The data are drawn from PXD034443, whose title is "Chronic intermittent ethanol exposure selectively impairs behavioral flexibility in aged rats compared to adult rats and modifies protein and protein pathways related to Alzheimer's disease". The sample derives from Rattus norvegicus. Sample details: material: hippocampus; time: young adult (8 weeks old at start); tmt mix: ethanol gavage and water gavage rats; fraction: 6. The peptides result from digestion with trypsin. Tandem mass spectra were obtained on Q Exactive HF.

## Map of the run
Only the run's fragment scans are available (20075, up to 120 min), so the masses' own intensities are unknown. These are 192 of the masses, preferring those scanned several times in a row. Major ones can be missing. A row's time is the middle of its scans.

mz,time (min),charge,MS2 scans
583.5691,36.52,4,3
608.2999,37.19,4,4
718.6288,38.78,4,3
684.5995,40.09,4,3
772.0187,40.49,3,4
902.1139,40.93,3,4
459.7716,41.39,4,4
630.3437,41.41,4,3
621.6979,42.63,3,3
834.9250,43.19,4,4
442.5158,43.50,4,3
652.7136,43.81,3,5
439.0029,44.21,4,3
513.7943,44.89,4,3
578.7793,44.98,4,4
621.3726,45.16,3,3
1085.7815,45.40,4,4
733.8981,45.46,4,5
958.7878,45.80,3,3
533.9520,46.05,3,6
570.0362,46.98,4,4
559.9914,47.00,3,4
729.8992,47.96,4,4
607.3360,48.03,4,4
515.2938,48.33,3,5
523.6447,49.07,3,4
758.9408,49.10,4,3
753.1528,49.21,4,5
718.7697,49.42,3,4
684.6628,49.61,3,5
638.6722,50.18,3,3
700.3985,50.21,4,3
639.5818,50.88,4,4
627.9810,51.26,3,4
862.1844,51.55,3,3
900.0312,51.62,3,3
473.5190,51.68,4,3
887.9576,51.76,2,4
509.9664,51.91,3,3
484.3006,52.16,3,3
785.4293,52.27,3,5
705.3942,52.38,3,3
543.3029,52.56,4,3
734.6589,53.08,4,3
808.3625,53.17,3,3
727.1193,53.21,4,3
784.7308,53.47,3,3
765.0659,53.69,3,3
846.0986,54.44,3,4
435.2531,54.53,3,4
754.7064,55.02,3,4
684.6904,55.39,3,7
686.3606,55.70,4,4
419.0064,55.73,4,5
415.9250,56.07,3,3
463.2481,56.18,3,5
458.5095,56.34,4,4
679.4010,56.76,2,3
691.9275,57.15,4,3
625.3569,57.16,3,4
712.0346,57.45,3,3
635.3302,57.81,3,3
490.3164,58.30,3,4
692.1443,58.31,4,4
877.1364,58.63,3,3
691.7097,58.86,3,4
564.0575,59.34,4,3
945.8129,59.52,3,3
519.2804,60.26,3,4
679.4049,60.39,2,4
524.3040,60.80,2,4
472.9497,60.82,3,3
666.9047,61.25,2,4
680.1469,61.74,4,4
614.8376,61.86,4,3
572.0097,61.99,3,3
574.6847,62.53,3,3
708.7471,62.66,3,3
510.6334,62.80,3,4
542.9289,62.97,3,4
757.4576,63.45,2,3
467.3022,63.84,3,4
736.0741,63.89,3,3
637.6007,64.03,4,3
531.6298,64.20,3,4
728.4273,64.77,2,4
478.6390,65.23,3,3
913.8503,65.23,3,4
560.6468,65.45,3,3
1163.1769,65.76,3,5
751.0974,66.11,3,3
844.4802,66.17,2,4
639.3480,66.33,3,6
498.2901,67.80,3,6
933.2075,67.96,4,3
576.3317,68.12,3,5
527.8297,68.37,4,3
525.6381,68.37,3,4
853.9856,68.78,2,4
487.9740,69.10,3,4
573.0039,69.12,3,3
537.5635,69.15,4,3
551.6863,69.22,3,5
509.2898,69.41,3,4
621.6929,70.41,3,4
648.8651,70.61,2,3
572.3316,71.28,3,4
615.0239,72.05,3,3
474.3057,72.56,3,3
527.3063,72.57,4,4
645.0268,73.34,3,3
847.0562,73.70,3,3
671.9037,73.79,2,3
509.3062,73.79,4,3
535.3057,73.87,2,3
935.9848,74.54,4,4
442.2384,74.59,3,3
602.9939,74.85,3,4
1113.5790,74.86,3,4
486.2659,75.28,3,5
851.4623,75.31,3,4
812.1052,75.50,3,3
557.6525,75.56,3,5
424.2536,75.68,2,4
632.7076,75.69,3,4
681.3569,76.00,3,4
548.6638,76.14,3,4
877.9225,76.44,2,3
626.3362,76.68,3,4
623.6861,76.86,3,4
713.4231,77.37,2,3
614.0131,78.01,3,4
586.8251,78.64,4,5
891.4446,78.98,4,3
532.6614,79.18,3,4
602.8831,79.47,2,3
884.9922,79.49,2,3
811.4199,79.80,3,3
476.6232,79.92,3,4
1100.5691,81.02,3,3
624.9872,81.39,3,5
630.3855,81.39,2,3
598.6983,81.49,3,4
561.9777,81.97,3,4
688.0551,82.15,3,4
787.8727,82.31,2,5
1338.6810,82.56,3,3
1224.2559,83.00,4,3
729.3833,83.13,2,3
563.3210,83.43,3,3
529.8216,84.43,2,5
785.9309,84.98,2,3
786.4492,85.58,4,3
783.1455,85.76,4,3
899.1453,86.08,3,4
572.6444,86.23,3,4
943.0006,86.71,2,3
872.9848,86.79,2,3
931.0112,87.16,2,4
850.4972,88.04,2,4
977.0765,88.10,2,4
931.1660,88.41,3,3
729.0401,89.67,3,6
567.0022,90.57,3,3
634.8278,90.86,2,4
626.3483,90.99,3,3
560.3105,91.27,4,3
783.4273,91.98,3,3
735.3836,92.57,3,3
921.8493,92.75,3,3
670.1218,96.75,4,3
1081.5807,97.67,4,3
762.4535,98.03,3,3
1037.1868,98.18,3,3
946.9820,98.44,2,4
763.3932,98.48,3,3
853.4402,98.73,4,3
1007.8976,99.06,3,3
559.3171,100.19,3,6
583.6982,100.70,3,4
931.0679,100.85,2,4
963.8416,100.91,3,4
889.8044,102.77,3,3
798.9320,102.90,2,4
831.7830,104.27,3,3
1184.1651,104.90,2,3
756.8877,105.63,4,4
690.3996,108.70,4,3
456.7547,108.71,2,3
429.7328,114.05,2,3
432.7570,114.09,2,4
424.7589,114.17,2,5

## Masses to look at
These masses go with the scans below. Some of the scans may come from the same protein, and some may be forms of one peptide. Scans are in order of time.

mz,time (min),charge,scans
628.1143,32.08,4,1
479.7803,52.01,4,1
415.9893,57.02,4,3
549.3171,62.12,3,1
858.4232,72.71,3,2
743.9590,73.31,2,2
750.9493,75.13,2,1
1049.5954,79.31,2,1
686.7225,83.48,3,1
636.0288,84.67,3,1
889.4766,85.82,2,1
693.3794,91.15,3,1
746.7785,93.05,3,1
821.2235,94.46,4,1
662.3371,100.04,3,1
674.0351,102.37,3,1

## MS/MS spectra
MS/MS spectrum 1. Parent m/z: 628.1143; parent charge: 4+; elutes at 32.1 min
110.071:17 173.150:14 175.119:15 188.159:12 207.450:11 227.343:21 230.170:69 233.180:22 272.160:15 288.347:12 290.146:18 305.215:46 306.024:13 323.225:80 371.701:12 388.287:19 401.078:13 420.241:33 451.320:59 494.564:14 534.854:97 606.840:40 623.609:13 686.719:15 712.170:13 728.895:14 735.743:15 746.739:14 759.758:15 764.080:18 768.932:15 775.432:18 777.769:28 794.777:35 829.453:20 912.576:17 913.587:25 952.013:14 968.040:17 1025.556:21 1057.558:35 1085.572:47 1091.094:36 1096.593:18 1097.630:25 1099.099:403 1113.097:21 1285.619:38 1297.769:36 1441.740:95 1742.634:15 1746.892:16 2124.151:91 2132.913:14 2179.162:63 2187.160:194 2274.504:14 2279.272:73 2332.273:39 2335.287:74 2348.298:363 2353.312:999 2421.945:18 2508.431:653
Fragment annotation:
305.215,whole tag
420.241,b1
451.320,y1
534.854,y4²⁺
606.840,b6²⁺
623.609,p-H2O⁴⁺
829.453,y10²⁺
1297.769,y6
1441.740,b8
Assignment: [+304.2071]-DK[+304.2071]TSGDNDGQK[+304.2071]K[+304.2071]
Confidence: highly likely, 90%

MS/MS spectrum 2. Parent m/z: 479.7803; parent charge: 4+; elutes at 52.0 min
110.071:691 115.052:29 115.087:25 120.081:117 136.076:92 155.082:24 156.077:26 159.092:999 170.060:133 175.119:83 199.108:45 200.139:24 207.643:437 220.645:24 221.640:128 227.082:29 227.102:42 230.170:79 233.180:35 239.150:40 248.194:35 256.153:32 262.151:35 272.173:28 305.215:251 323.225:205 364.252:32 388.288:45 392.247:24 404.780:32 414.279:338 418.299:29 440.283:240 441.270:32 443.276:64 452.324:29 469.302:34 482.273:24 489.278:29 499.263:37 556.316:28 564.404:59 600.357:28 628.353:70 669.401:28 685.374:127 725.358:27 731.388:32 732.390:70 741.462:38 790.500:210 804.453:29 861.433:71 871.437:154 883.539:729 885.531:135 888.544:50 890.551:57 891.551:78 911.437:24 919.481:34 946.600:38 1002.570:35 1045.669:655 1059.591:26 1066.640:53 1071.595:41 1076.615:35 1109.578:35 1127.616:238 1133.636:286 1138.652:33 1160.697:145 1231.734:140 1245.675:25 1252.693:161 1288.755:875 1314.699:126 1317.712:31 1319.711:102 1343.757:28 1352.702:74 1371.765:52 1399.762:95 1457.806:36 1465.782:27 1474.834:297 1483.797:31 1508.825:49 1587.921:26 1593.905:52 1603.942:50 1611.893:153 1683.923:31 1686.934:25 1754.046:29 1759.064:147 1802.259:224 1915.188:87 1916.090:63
Fragment annotation:
110.071,Imm-H
159.092,Imm-W
199.108,int PE-CO
221.640,b1²⁺
227.102,int PE
305.215,whole tag
414.279,a1
482.273,int VRPE
564.404,y2
600.357,a2
628.353,b2
685.374,b3
790.500,y4
871.437,b5
946.600,y5
1045.669,y6
1109.578,b7-NH3
1160.697,y7
1231.734,y8
1288.755,y9
1352.702,b9
1457.806,y10-NH3
1465.782,b10
1474.834,y10
1916.090,p
Assignment: [+304.2071]-HWGADVRPEIK[+304.2071]
Confidence: almost certain, 99%

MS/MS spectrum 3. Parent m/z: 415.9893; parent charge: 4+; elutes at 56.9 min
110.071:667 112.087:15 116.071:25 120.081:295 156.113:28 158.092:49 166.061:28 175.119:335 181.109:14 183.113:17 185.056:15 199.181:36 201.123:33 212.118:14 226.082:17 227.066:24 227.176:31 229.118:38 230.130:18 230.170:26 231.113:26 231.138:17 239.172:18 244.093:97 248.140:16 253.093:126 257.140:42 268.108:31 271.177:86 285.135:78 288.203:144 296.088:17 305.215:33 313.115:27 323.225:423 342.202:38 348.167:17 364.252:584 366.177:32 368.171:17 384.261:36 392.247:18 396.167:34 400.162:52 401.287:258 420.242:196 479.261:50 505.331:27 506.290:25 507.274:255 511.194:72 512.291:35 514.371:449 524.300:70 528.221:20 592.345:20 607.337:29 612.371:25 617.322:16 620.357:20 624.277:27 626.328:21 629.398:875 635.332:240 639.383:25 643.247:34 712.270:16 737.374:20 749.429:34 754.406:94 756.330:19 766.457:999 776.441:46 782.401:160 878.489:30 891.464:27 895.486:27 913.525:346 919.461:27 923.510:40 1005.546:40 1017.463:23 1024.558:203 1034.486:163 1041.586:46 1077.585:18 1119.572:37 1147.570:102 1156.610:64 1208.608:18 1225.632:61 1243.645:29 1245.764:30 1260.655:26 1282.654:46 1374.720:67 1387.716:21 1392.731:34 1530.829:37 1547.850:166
Fragment annotation:
110.071,Imm-H
112.087,Imm-R-NH3
120.081,Imm-F
158.092,y1-NH3
175.119,y1
199.181,int IL-CO
201.123,int DI-CO
227.176,int IL
229.118,int DI
244.093,int DQ
253.093,int HD
257.140,int FH-CO
271.177,y2-NH3
285.135,int FH
288.203,y2
305.215,whole tag
342.202,int DIL
366.177,int HDI
384.261,y3-NH3
400.162,int FHD
401.287,y3
479.261,int HDIL
505.331,b2
512.291,y8-H2O²⁺
514.371,y4
528.221,int DQFH
612.371,y5-NH3
620.357,b3
629.398,y5
749.429,y6-NH3
766.457,y6
895.486,b5
913.525,y7
1024.558,y8-NH3
1041.586,y8
1119.572,a7
1147.570,b7
1156.610,y9
1225.632,y10-H2O
1243.645,y10
1260.655,b8
Assignment: [+304.2071]-LSDQFHDILIR
Confidence: almost certain, 99%

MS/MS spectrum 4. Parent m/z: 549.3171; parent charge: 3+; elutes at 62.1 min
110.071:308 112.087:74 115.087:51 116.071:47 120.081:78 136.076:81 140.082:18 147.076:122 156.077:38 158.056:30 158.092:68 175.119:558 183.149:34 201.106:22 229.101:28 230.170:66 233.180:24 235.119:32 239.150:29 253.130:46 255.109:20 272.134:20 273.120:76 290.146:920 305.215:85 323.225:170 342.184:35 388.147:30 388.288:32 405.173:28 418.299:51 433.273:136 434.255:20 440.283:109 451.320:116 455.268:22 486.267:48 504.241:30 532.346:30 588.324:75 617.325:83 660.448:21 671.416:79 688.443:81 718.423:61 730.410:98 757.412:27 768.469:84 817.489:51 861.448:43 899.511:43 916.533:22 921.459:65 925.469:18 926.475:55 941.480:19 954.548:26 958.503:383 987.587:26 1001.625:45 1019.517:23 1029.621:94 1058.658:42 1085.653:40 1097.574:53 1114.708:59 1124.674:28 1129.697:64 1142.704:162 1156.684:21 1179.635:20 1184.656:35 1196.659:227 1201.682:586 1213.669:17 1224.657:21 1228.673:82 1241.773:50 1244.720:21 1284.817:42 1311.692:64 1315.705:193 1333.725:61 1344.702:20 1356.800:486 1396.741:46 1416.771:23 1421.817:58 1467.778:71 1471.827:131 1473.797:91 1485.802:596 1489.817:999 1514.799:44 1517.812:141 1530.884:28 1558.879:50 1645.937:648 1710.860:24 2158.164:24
Fragment annotation:
112.087,Imm-R-NH3
158.092,y1-NH3
175.119,y1
272.134,y2-H2O
273.120,y2-NH3
290.146,y2
305.215,whole tag
342.184,int PML
388.147,y3-NH3
405.173,y3
433.273,b1
455.268,int PMLL
504.241,y4
532.346,b2
617.325,y5
660.448,a3
671.416,b3-NH3
688.443,b3
730.410,y6
768.469,b4-NH3
861.448,y7
899.511,b5-NH3
916.533,b5
941.480,y8-NH3
958.503,y8
1001.625,a6
1029.621,b6
1097.574,y9-NH3
1114.708,a7
1142.704,b7
1213.669,y10
1241.773,b8
1356.800,b9
1471.827,b10
1645.937,p
Assignment: [+304.2071]-QVRPMLLVDDR
Confidence: almost certain, 99%

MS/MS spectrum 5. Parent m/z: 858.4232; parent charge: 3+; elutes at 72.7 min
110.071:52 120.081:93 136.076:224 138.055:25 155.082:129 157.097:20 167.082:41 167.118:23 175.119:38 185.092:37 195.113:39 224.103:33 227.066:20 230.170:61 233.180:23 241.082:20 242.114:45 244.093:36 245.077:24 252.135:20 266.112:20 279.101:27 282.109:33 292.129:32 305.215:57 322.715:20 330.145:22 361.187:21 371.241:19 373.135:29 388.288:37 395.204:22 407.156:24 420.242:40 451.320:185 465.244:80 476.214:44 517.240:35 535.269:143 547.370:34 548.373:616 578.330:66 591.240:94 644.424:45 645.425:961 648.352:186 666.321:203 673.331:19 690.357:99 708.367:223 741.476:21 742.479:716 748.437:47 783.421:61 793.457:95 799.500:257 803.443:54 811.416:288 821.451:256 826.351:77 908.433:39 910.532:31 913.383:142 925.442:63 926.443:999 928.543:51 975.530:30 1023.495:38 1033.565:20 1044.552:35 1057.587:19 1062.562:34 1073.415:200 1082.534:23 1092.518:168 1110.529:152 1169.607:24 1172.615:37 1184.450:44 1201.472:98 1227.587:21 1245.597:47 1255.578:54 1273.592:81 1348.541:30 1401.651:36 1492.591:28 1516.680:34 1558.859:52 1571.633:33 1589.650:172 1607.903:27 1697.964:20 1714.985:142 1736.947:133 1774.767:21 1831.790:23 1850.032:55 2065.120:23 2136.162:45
Fragment annotation:
136.076,Imm-Y
155.082,int GP
157.097,int PS-CO
167.082,int PS-H2O
167.118,int PP-CO
185.092,int PS
195.113,int PP
227.066,int DE-H2O
244.093,int QD
245.077,int DE
252.135,int GPP
292.129,int YQ
305.215,whole tag
373.135,int QDE
407.156,int YQD
420.242,b1
451.320,y1
476.214,int PSYQ
535.269,b2
548.373,y2
591.240,int PSYQD
645.425,y3
648.352,b3
742.479,y4
783.421,a4
799.500,y5
811.416,b4
908.433,b5-H2O
910.532,y6-H2O
926.443,b5
928.543,y6
1023.495,b6
1057.587,y7
1082.534,a7
1092.518,b7-H2O
1110.529,b7
1172.615,y8
1245.597,a8
1255.578,b8-H2O
1273.592,b8
1401.651,b9
1516.680,b10
1774.767,b12
1831.790,b13
Assignment: [+304.2071]-DDLYDPSYQDEEGPPPK[+304.2071]
Confidence: almost certain, 99%

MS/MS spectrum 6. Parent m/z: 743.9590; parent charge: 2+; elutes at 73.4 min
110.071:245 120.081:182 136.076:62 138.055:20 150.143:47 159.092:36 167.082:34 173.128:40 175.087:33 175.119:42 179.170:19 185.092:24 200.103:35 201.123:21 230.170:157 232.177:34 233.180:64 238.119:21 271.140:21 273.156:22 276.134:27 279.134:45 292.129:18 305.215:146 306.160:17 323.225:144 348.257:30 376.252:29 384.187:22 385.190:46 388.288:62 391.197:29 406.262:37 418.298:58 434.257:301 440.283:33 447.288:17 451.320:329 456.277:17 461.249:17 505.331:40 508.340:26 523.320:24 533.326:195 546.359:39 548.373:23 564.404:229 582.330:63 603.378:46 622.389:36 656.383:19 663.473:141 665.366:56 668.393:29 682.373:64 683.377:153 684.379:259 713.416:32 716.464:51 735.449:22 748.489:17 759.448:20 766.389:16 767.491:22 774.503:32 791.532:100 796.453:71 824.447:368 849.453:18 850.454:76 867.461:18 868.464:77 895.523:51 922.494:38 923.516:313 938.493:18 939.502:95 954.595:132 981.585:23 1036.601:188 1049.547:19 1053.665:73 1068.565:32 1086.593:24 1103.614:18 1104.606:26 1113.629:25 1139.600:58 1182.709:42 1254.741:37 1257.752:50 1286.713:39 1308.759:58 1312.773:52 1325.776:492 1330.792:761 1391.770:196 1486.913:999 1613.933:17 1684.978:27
Fragment annotation:
136.076,Imm-Y
305.215,whole tag
391.197,int VYQ
406.262,a1
434.257,b1
451.320,y1
505.331,a2
533.326,b2
564.404,y2
663.473,y3
668.393,a3
735.449,p-NH3²⁺
774.503,y4-NH3
791.532,y4
796.453,a4
824.447,b4
895.523,a5
923.516,b5
954.595,y5
1036.601,b6
1053.665,y6
1486.913,p
Assignment: [+304.2071]-EVYQVLK[+304.2071]
Confidence: almost certain, 99%

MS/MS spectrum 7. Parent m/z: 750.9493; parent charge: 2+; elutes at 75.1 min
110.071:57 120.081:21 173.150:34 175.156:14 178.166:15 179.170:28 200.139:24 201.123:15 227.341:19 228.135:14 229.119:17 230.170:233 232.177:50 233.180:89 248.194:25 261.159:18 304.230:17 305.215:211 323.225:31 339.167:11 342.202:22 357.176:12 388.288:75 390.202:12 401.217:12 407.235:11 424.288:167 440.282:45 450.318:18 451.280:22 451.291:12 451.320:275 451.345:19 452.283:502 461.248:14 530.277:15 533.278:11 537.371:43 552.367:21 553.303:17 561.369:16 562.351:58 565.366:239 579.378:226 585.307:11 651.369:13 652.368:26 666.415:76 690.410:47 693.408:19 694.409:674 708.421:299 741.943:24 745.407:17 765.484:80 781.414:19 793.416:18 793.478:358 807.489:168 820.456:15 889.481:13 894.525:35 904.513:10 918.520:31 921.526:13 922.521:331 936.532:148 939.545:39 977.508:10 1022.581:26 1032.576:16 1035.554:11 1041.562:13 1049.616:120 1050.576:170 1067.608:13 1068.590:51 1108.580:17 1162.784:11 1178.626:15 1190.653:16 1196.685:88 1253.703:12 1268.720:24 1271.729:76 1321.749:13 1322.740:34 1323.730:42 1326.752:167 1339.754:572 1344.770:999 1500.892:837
Fragment annotation:
120.081,Imm-F
201.123,int EV-CO
229.119,int EV
305.215,whole tag
339.167,int VEQ-H2O
342.202,int LEV
357.176,int VEQ
424.288,a1
451.320,y1
452.283,b1
537.371,a2
561.369,y2-H2O
562.351,y2-NH3
565.366,b2
579.378,y2
666.415,a3
690.410,y3-H2O
694.409,b3
708.421,y3
741.943,p-H2O²⁺
765.484,a4
793.478,b4
807.489,y4
894.525,a5
904.513,b5-H2O
918.520,y5-H2O
922.521,b5
936.532,y5
1022.581,a6
1032.576,b6-H2O
1049.616,y6
1050.576,b6
1500.892,p
Assignment: [+304.2071]-FLEVEQK[+304.2071]
Confidence: almost certain, 99%

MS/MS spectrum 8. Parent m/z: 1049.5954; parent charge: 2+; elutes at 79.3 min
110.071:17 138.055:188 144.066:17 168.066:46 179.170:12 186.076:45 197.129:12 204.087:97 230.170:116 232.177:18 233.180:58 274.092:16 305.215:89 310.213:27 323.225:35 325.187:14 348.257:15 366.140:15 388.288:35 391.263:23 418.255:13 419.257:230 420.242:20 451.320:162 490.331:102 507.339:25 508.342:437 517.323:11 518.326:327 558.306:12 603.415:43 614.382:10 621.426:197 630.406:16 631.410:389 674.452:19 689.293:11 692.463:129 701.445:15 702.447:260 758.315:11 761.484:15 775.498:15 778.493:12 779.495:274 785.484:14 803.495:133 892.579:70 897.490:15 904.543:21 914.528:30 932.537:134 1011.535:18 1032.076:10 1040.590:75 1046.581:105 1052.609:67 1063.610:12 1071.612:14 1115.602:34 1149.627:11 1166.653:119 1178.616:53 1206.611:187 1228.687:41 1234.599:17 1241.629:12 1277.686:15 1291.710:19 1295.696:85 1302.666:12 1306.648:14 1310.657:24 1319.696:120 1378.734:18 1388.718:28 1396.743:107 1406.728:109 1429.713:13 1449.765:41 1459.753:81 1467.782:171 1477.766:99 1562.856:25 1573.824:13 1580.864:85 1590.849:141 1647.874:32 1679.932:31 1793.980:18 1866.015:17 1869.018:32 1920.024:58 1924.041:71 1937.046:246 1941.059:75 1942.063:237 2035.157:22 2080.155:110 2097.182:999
Fragment annotation:
305.215,whole tag
391.263,a1
419.257,b1
451.320,y1
490.331,a2
508.342,y2
518.326,b2
603.415,a3
614.382,b3-NH3
621.426,y3
631.410,b3
674.452,y4-H2O
692.463,y4
702.447,b4
761.484,y5-H2O
775.498,a5
779.495,y5
785.484,b5-H2O
803.495,b5
892.579,y6
904.543,a6
914.528,b6-H2O
932.537,b6
1040.590,p-H2O²⁺
1046.581,b7
1052.609,y7
1149.627,y8-NH3
1166.653,y8
1178.616,a8
1206.611,b8
1277.686,y9-H2O
1295.696,y9
1302.666,b9-NH3
1319.696,b9
1378.734,y10-H2O
1388.718,b10-H2O
1396.743,y10
1406.728,b10
1449.765,y11-H2O
1459.753,b11-H2O
1467.782,y11
1477.766,b11
1562.856,y12-H2O
1573.824,b12-NH3
1580.864,y12
1590.849,b12
1647.874,b13
1679.932,y13
Assignment: [+304.2071]-NVIATENC[+57.0215]ISAIGK[+304.2071]
Confidence: almost certain, 99%

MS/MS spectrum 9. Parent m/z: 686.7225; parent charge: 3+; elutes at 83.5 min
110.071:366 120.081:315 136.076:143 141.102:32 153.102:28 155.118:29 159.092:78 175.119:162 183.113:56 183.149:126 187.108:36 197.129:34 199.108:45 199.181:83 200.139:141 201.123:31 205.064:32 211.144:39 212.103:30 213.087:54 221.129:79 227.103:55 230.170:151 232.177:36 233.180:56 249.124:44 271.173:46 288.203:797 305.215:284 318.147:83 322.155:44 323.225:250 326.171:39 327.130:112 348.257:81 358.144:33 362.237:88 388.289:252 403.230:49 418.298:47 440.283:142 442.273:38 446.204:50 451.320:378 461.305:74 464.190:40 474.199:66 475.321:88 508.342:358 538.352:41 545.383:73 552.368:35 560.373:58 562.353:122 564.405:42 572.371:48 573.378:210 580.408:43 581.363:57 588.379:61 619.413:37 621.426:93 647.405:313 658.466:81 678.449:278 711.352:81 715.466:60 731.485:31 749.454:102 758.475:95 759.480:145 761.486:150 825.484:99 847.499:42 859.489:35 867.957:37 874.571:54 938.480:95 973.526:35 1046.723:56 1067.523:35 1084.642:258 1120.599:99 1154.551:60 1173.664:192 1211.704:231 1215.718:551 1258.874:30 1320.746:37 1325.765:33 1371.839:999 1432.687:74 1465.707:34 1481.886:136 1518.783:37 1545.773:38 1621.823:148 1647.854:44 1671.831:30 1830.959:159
Fragment annotation:
120.081,Imm-F
187.108,a2
305.215,whole tag
451.320,y1
508.342,y2
619.413,a3
621.426,y3
647.405,b3
678.449,y4
761.486,y5-CH4SO
825.484,y5
859.489,b5
874.571,y6-CH4SO
973.526,b6
1120.599,b7
Assignment: DVK[+304.2071]PDNFLM[+15.9949]GLGK[+304.2071]
Confidence: almost certain, 99%

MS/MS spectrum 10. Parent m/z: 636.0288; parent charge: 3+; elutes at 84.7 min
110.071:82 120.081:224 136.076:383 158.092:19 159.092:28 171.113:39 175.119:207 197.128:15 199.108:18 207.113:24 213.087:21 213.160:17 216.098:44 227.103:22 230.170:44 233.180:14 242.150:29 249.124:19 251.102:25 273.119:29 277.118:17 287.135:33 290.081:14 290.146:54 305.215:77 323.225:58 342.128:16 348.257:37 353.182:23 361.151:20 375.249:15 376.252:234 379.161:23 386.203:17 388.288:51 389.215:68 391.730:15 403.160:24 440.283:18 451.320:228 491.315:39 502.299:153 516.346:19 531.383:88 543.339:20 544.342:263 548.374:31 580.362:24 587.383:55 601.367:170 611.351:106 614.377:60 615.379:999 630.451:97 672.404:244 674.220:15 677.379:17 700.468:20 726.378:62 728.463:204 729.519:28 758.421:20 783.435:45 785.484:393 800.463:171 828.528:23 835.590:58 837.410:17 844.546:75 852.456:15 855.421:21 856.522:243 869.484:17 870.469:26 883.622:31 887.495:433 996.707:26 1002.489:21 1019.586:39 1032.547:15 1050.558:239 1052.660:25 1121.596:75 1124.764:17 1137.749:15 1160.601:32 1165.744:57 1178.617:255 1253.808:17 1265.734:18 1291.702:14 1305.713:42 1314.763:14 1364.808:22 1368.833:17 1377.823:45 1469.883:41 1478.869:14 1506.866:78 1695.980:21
Fragment annotation:
136.076,Imm-Y
158.092,y1-NH3
171.113,int IG
175.119,y1
213.160,int VL
216.098,int SQ
242.150,int AIG
251.102,int YS
273.119,y2-NH3
287.135,int SQA
290.146,y2
305.215,whole tag
348.257,a1
361.151,int YSQ-H2O
376.252,b1
379.161,int YSQ
386.203,int SQAV
389.215,y3
391.730,y7-H2O²⁺
502.299,y4
516.346,a3
544.342,b3
587.383,a4
601.367,y5
615.379,b4
672.404,y6
700.468,a5
728.463,b5
783.435,y7-NH3
785.484,b6
800.463,y7
828.528,a7
856.522,b7
869.484,y8-H2O
870.469,y8-NH3
887.495,y8
1019.586,b8
1032.547,y9-H2O
1050.558,y9
1121.596,y10
1160.601,y11-H2O
1178.617,y11
1291.702,y12
1305.713,b11
Assignment: [+304.2071]-APAAIGAYSQAVLVDR
Confidence: almost certain, 99%

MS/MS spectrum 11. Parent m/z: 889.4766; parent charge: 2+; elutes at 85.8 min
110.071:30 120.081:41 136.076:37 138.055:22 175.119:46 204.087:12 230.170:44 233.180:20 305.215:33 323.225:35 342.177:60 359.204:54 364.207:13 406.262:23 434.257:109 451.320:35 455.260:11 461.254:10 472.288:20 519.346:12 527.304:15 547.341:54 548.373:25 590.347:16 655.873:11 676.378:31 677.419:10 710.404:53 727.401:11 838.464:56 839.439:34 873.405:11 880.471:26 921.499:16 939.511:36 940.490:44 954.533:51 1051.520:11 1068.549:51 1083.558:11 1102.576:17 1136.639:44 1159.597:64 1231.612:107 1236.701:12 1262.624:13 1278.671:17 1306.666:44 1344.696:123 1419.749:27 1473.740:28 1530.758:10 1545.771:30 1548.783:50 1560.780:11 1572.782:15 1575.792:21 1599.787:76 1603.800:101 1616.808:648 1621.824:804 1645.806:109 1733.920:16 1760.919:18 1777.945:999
Fragment annotation:
120.081,Imm-F
136.076,Imm-Y
175.119,y1
305.215,whole tag
342.177,y3-NH3
359.204,y3
406.262,a1
434.257,b1
455.260,y4-NH3
472.288,y4
519.346,a2
547.341,b2
676.378,y6
710.404,b3
838.464,b4
839.439,y7
880.471,p-H2O²⁺
921.499,b5-H2O
939.511,b5
940.490,y8
1051.520,y9-NH3
1068.549,y9
1102.576,b6
1159.597,b7
1231.612,y10
1278.671,a8
1306.666,b8
1344.696,y11
1419.749,b9
1777.945,p
Assignment: [+304.2071]-EIYQTYGFLPSR
Confidence: almost certain, 99%

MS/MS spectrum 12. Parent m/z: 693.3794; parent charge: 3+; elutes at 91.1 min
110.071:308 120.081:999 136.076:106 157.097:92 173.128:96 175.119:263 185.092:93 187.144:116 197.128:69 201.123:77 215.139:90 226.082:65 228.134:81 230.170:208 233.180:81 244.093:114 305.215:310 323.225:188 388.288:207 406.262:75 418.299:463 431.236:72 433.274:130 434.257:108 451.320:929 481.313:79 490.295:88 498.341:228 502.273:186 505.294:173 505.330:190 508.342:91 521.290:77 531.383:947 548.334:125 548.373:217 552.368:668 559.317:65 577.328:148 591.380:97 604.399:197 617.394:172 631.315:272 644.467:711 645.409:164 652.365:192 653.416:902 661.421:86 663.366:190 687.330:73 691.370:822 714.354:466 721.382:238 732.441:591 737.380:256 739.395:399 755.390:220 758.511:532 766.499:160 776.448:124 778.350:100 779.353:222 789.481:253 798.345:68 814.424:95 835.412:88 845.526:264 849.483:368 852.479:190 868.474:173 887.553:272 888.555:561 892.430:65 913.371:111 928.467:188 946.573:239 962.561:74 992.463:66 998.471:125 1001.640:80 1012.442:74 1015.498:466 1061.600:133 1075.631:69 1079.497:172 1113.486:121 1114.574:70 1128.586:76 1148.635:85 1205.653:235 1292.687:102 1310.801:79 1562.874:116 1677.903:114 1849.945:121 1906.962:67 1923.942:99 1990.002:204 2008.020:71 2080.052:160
Fragment annotation:
175.119,y1
305.215,whole tag
418.299,b1
431.236,y4
502.273,y5
531.383,b2
631.315,y6
644.467,b3
714.354,y7-CH4SO
758.511,b4
778.350,y7
887.553,b5
Assignment: [+304.2071]-LIINELSNVM[+15.9949]EANAAR
Confidence: almost certain, 99%

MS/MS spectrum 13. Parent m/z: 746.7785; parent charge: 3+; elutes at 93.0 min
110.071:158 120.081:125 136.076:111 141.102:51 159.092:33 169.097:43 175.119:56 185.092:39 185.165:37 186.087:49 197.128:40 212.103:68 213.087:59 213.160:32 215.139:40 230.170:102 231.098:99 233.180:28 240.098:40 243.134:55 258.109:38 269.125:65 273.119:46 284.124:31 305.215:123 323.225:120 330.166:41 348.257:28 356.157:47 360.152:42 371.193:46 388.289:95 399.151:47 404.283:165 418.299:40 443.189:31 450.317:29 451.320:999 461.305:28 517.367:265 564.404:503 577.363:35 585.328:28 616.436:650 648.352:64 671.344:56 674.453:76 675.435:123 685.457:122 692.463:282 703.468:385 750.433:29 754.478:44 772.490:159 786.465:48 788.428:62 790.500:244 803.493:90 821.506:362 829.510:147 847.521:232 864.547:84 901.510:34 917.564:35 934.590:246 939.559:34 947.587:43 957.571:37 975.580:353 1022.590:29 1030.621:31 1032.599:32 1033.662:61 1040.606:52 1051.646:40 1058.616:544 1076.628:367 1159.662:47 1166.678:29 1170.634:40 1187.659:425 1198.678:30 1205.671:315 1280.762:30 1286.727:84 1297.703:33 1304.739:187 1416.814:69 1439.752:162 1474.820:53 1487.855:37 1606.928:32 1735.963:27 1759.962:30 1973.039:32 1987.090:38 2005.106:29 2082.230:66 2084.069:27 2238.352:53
Fragment annotation:
185.165,int LV-CO
186.087,int GQ
213.087,int TE-H2O
213.160,int LV
215.139,int LE-CO
231.098,int TE
240.098,int EQ-H2O
243.134,int LE
258.109,int EQ
273.119,int SGQ
305.215,whole tag
330.166,int TEV
360.152,int SSGQ
371.193,int LEQ
404.283,b1
451.320,y1
517.367,b2
564.404,y2
616.436,b3
674.453,y3-H2O
675.435,y3-NH3
685.457,b4-H2O
692.463,y3
703.468,b4
772.490,b5-H2O
790.500,b5
803.493,y4-H2O
821.506,y4
829.510,b6-H2O
847.521,b6
917.564,y5-NH3
934.590,y5
947.587,a7
957.571,b7-H2O
975.580,b7
1033.662,y6
1058.616,b8-H2O
1076.628,b8
1187.659,b9-H2O
1205.671,b9
1286.727,b10-H2O
1304.739,b10
Assignment: [+304.2071]-VLVSSGQTEVLEQLK[+304.2071]
Confidence: almost certain, 99%

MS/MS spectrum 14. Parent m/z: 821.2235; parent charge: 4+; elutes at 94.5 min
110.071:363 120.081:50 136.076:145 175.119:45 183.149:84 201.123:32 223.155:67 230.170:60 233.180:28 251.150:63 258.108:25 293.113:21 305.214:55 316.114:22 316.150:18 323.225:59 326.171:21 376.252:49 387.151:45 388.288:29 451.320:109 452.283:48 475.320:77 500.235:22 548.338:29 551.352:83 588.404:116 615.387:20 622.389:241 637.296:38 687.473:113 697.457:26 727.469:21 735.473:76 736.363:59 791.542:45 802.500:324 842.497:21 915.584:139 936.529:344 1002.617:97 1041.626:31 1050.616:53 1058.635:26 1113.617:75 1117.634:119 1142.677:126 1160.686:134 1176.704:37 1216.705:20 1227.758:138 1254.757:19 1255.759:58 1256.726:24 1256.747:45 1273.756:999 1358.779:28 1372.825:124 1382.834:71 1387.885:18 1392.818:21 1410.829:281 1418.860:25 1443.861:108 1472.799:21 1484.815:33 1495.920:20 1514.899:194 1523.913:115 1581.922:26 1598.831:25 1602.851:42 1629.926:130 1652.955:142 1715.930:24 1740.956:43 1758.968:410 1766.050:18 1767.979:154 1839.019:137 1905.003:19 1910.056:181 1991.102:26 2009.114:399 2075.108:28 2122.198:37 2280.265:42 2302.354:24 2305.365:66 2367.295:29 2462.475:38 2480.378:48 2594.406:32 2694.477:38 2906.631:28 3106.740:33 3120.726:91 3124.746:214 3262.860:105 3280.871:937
Fragment annotation:
110.071,Imm-H
175.119,y1
201.123,int LS
223.155,int LH-CO
251.150,int LH
258.108,int QE
305.214,whole tag
316.114,int EDA
316.150,int DLS
376.252,b1
387.151,int EDAA
452.283,y5-NH3²⁺
475.320,b2
588.404,b3
687.473,b4
791.542,y4
802.500,b5
915.584,b6
936.529,y15²⁺
1002.617,b7
1041.626,b8-H2O
1142.677,b9-H2O
1160.686,b9
1176.704,y8
1255.759,b10-H2O
1256.726,y9-NH3
1372.825,y10
1382.834,a11
1392.818,b11-H2O
1410.829,b11
1443.861,y11
1495.920,a12
1514.899,y12
1523.913,b12
1629.926,y13
1652.955,b13
1740.956,y14-H2O
1758.968,y14
1767.979,b14
1839.019,b15
1910.056,b16
1991.102,b17-H2O
2009.114,b17
2122.198,y17
2280.265,y19
2367.295,y20
2480.378,y21
2694.477,y23
2906.631,y25
Assignment: [+304.2071]-AVLVDLSGTLHIEDAAVPGAQEALK[+304.2071]R
Confidence: almost certain, 99%

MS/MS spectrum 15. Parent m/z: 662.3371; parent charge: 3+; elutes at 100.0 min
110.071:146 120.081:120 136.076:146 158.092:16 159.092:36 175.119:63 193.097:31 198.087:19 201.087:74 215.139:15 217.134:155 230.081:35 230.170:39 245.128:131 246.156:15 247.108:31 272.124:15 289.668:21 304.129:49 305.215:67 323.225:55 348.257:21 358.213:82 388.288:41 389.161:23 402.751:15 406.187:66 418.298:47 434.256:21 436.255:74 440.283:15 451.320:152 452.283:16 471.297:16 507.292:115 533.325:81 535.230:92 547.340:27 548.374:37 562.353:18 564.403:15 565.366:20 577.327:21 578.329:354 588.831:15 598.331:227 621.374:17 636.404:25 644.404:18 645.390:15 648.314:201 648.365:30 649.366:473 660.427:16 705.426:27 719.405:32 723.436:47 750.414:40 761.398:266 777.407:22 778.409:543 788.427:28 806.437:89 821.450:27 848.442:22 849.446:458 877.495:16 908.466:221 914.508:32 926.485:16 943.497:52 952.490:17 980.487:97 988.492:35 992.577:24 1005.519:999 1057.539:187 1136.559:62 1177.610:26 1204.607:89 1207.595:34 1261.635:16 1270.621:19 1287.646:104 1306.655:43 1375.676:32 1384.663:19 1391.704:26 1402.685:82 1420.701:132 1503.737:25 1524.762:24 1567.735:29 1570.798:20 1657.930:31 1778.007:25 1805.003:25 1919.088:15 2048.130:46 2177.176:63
Fragment annotation:
120.081,Imm-F
158.092,y1-NH3
175.119,y1
201.087,int AE
217.134,int PF-CO
245.128,int PF
246.156,y2
272.124,int AAE
305.215,whole tag
358.213,int PFL
389.161,y3-NH3
406.187,y3
436.255,b1
471.297,int PFLL
507.292,b2
535.230,y4
578.329,b3
621.374,a4
648.314,y5
649.366,b4
750.414,a5
761.398,y6
778.409,b5
821.450,a6
849.446,b6
908.466,y7
952.490,a7
980.487,b7
988.492,y8-NH3
1005.519,y8
1136.559,y9
1207.595,y10
Assignment: [+304.2071]-MAAAEAMPFLLEC[+57.0215]AR
Confidence: almost certain, 99%

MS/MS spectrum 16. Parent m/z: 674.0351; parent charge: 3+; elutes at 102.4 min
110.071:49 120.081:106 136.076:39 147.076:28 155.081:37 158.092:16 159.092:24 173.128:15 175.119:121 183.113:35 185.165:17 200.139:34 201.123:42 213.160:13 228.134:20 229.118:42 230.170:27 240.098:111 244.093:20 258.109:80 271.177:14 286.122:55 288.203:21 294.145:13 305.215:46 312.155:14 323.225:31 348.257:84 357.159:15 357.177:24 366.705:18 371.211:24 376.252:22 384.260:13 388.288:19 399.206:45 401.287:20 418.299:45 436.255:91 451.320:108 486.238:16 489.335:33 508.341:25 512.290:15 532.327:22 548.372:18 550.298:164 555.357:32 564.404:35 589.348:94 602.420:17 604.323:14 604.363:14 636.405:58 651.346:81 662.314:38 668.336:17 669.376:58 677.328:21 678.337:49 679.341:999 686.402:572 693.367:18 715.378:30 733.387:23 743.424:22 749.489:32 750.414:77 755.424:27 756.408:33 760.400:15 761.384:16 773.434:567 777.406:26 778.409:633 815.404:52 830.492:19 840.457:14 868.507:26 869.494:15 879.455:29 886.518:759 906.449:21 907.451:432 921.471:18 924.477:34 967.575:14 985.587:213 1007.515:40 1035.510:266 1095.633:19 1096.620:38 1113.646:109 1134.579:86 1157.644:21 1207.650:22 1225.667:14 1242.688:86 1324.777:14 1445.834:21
Fragment annotation:
155.081,int PG
158.092,y1-NH3
173.128,int LS-CO
175.119,y1
183.113,int LS-H2O
185.165,int VL-CO
200.139,int QV-CO
201.123,int LS
213.160,int VL
228.134,int QV
229.118,int EV
240.098,int EQ-H2O
244.093,int NE
258.109,int EQ
271.177,y2-NH3
286.122,int PGM
288.203,y2
305.215,whole tag
357.177,int VEQ
384.260,y3-NH3
399.206,int PGML
401.287,y3
436.255,b1
512.290,int PGMLL
532.327,y4
550.298,b2
589.348,y5
651.346,a3
662.314,b3-NH3
669.376,y6-NH3
679.341,b3
686.402,y6
750.414,a4
755.424,y7-H2O
756.408,y7-NH3
760.400,b4-H2O
761.384,b4-NH3
773.434,y7
778.409,b4
868.507,y8-H2O
869.494,y8-NH3
879.455,a5
886.518,y8
907.451,b5
967.575,y9-H2O
985.587,y9
1007.515,a6
1035.510,b6
1095.633,y10-H2O
1096.620,y10-NH3
1113.646,y10
1134.579,b7
1225.667,y11-NH3
1242.688,y11
Assignment: [+304.2071]-MNEVEQVLSPGMLLR
Confidence: almost certain, 99%

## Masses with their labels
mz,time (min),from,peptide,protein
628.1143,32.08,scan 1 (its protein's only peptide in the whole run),[+304.2071]-DK[+304.2071]TSGDNDGQK[+304.2071]K[+304.2071],Pcp4 (rests on one peptide)
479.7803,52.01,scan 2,[+304.2071]-HWGADVRPEIK[+304.2071],Scd2
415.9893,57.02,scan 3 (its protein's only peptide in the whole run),[+304.2071]-LSDQFHDILIR,Pdcd6 (rests on one peptide)
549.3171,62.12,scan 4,[+304.2071]-QVRPMLLVDDR,Hdhd2
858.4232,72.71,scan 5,[+304.2071]-DDLYDPSYQDEEGPPPK[+304.2071],Scd2
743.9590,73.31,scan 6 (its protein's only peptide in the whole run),[+304.2071]-EVYQVLK[+304.2071],As3mt (rests on one peptide)
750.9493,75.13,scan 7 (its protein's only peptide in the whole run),[+304.2071]-FLEVEQK[+304.2071],Plch2 (rests on one peptide)
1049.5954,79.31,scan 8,[+304.2071]-NVIATENC[+57.0215]ISAIGK[+304.2071],Ranbp6
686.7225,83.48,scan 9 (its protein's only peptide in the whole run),DVK[+304.2071]PDNFLM[+15.9949]GLGK[+304.2071],Csnk1d (rests on one peptide)
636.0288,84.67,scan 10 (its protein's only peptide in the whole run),[+304.2071]-APAAIGAYSQAVLVDR,Rida (rests on one peptide)
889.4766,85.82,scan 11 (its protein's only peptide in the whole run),[+304.2071]-EIYQTYGFLPSR,Hspa13 (rests on one peptide)
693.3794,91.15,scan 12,[+304.2071]-LIINELSNVM[+15.9949]EANAAR,Ipo9
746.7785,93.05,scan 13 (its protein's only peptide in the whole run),[+304.2071]-VLVSSGQTEVLEQLK[+304.2071],Apc2 (rests on one peptide)
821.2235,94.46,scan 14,[+304.2071]-AVLVDLSGTLHIEDAAVPGAQEALK[+304.2071]R,Hdhd2
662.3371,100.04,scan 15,[+304.2071]-MAAAEAMPFLLEC[+57.0215]AR,Ranbp6
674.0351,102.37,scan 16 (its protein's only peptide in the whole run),[+304.2071]-MNEVEQVLSPGMLLR,Serpina4 (rests on one peptide)

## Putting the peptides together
- Scans 2 and 5: 2 peptides of Stearoyl-CoA desaturase 2 (Scd2, Q6P7B9). These scans cover residues 40-67 of its 358 residues.
- Scans 4 and 14: 2 peptides of Haloacid dehalogenase-like hydrolase domain-containing protein 2 (Hdhd2, Q6AYR6). These scans cover residues 9-34 and 87-97 of its 259 residues.
- Scans 8 and 15: 2 peptides of Ran-binding protein 6 (Ranbp6, D4A634). These scans cover residues 729-743 and 973-986 of its 1105 residues.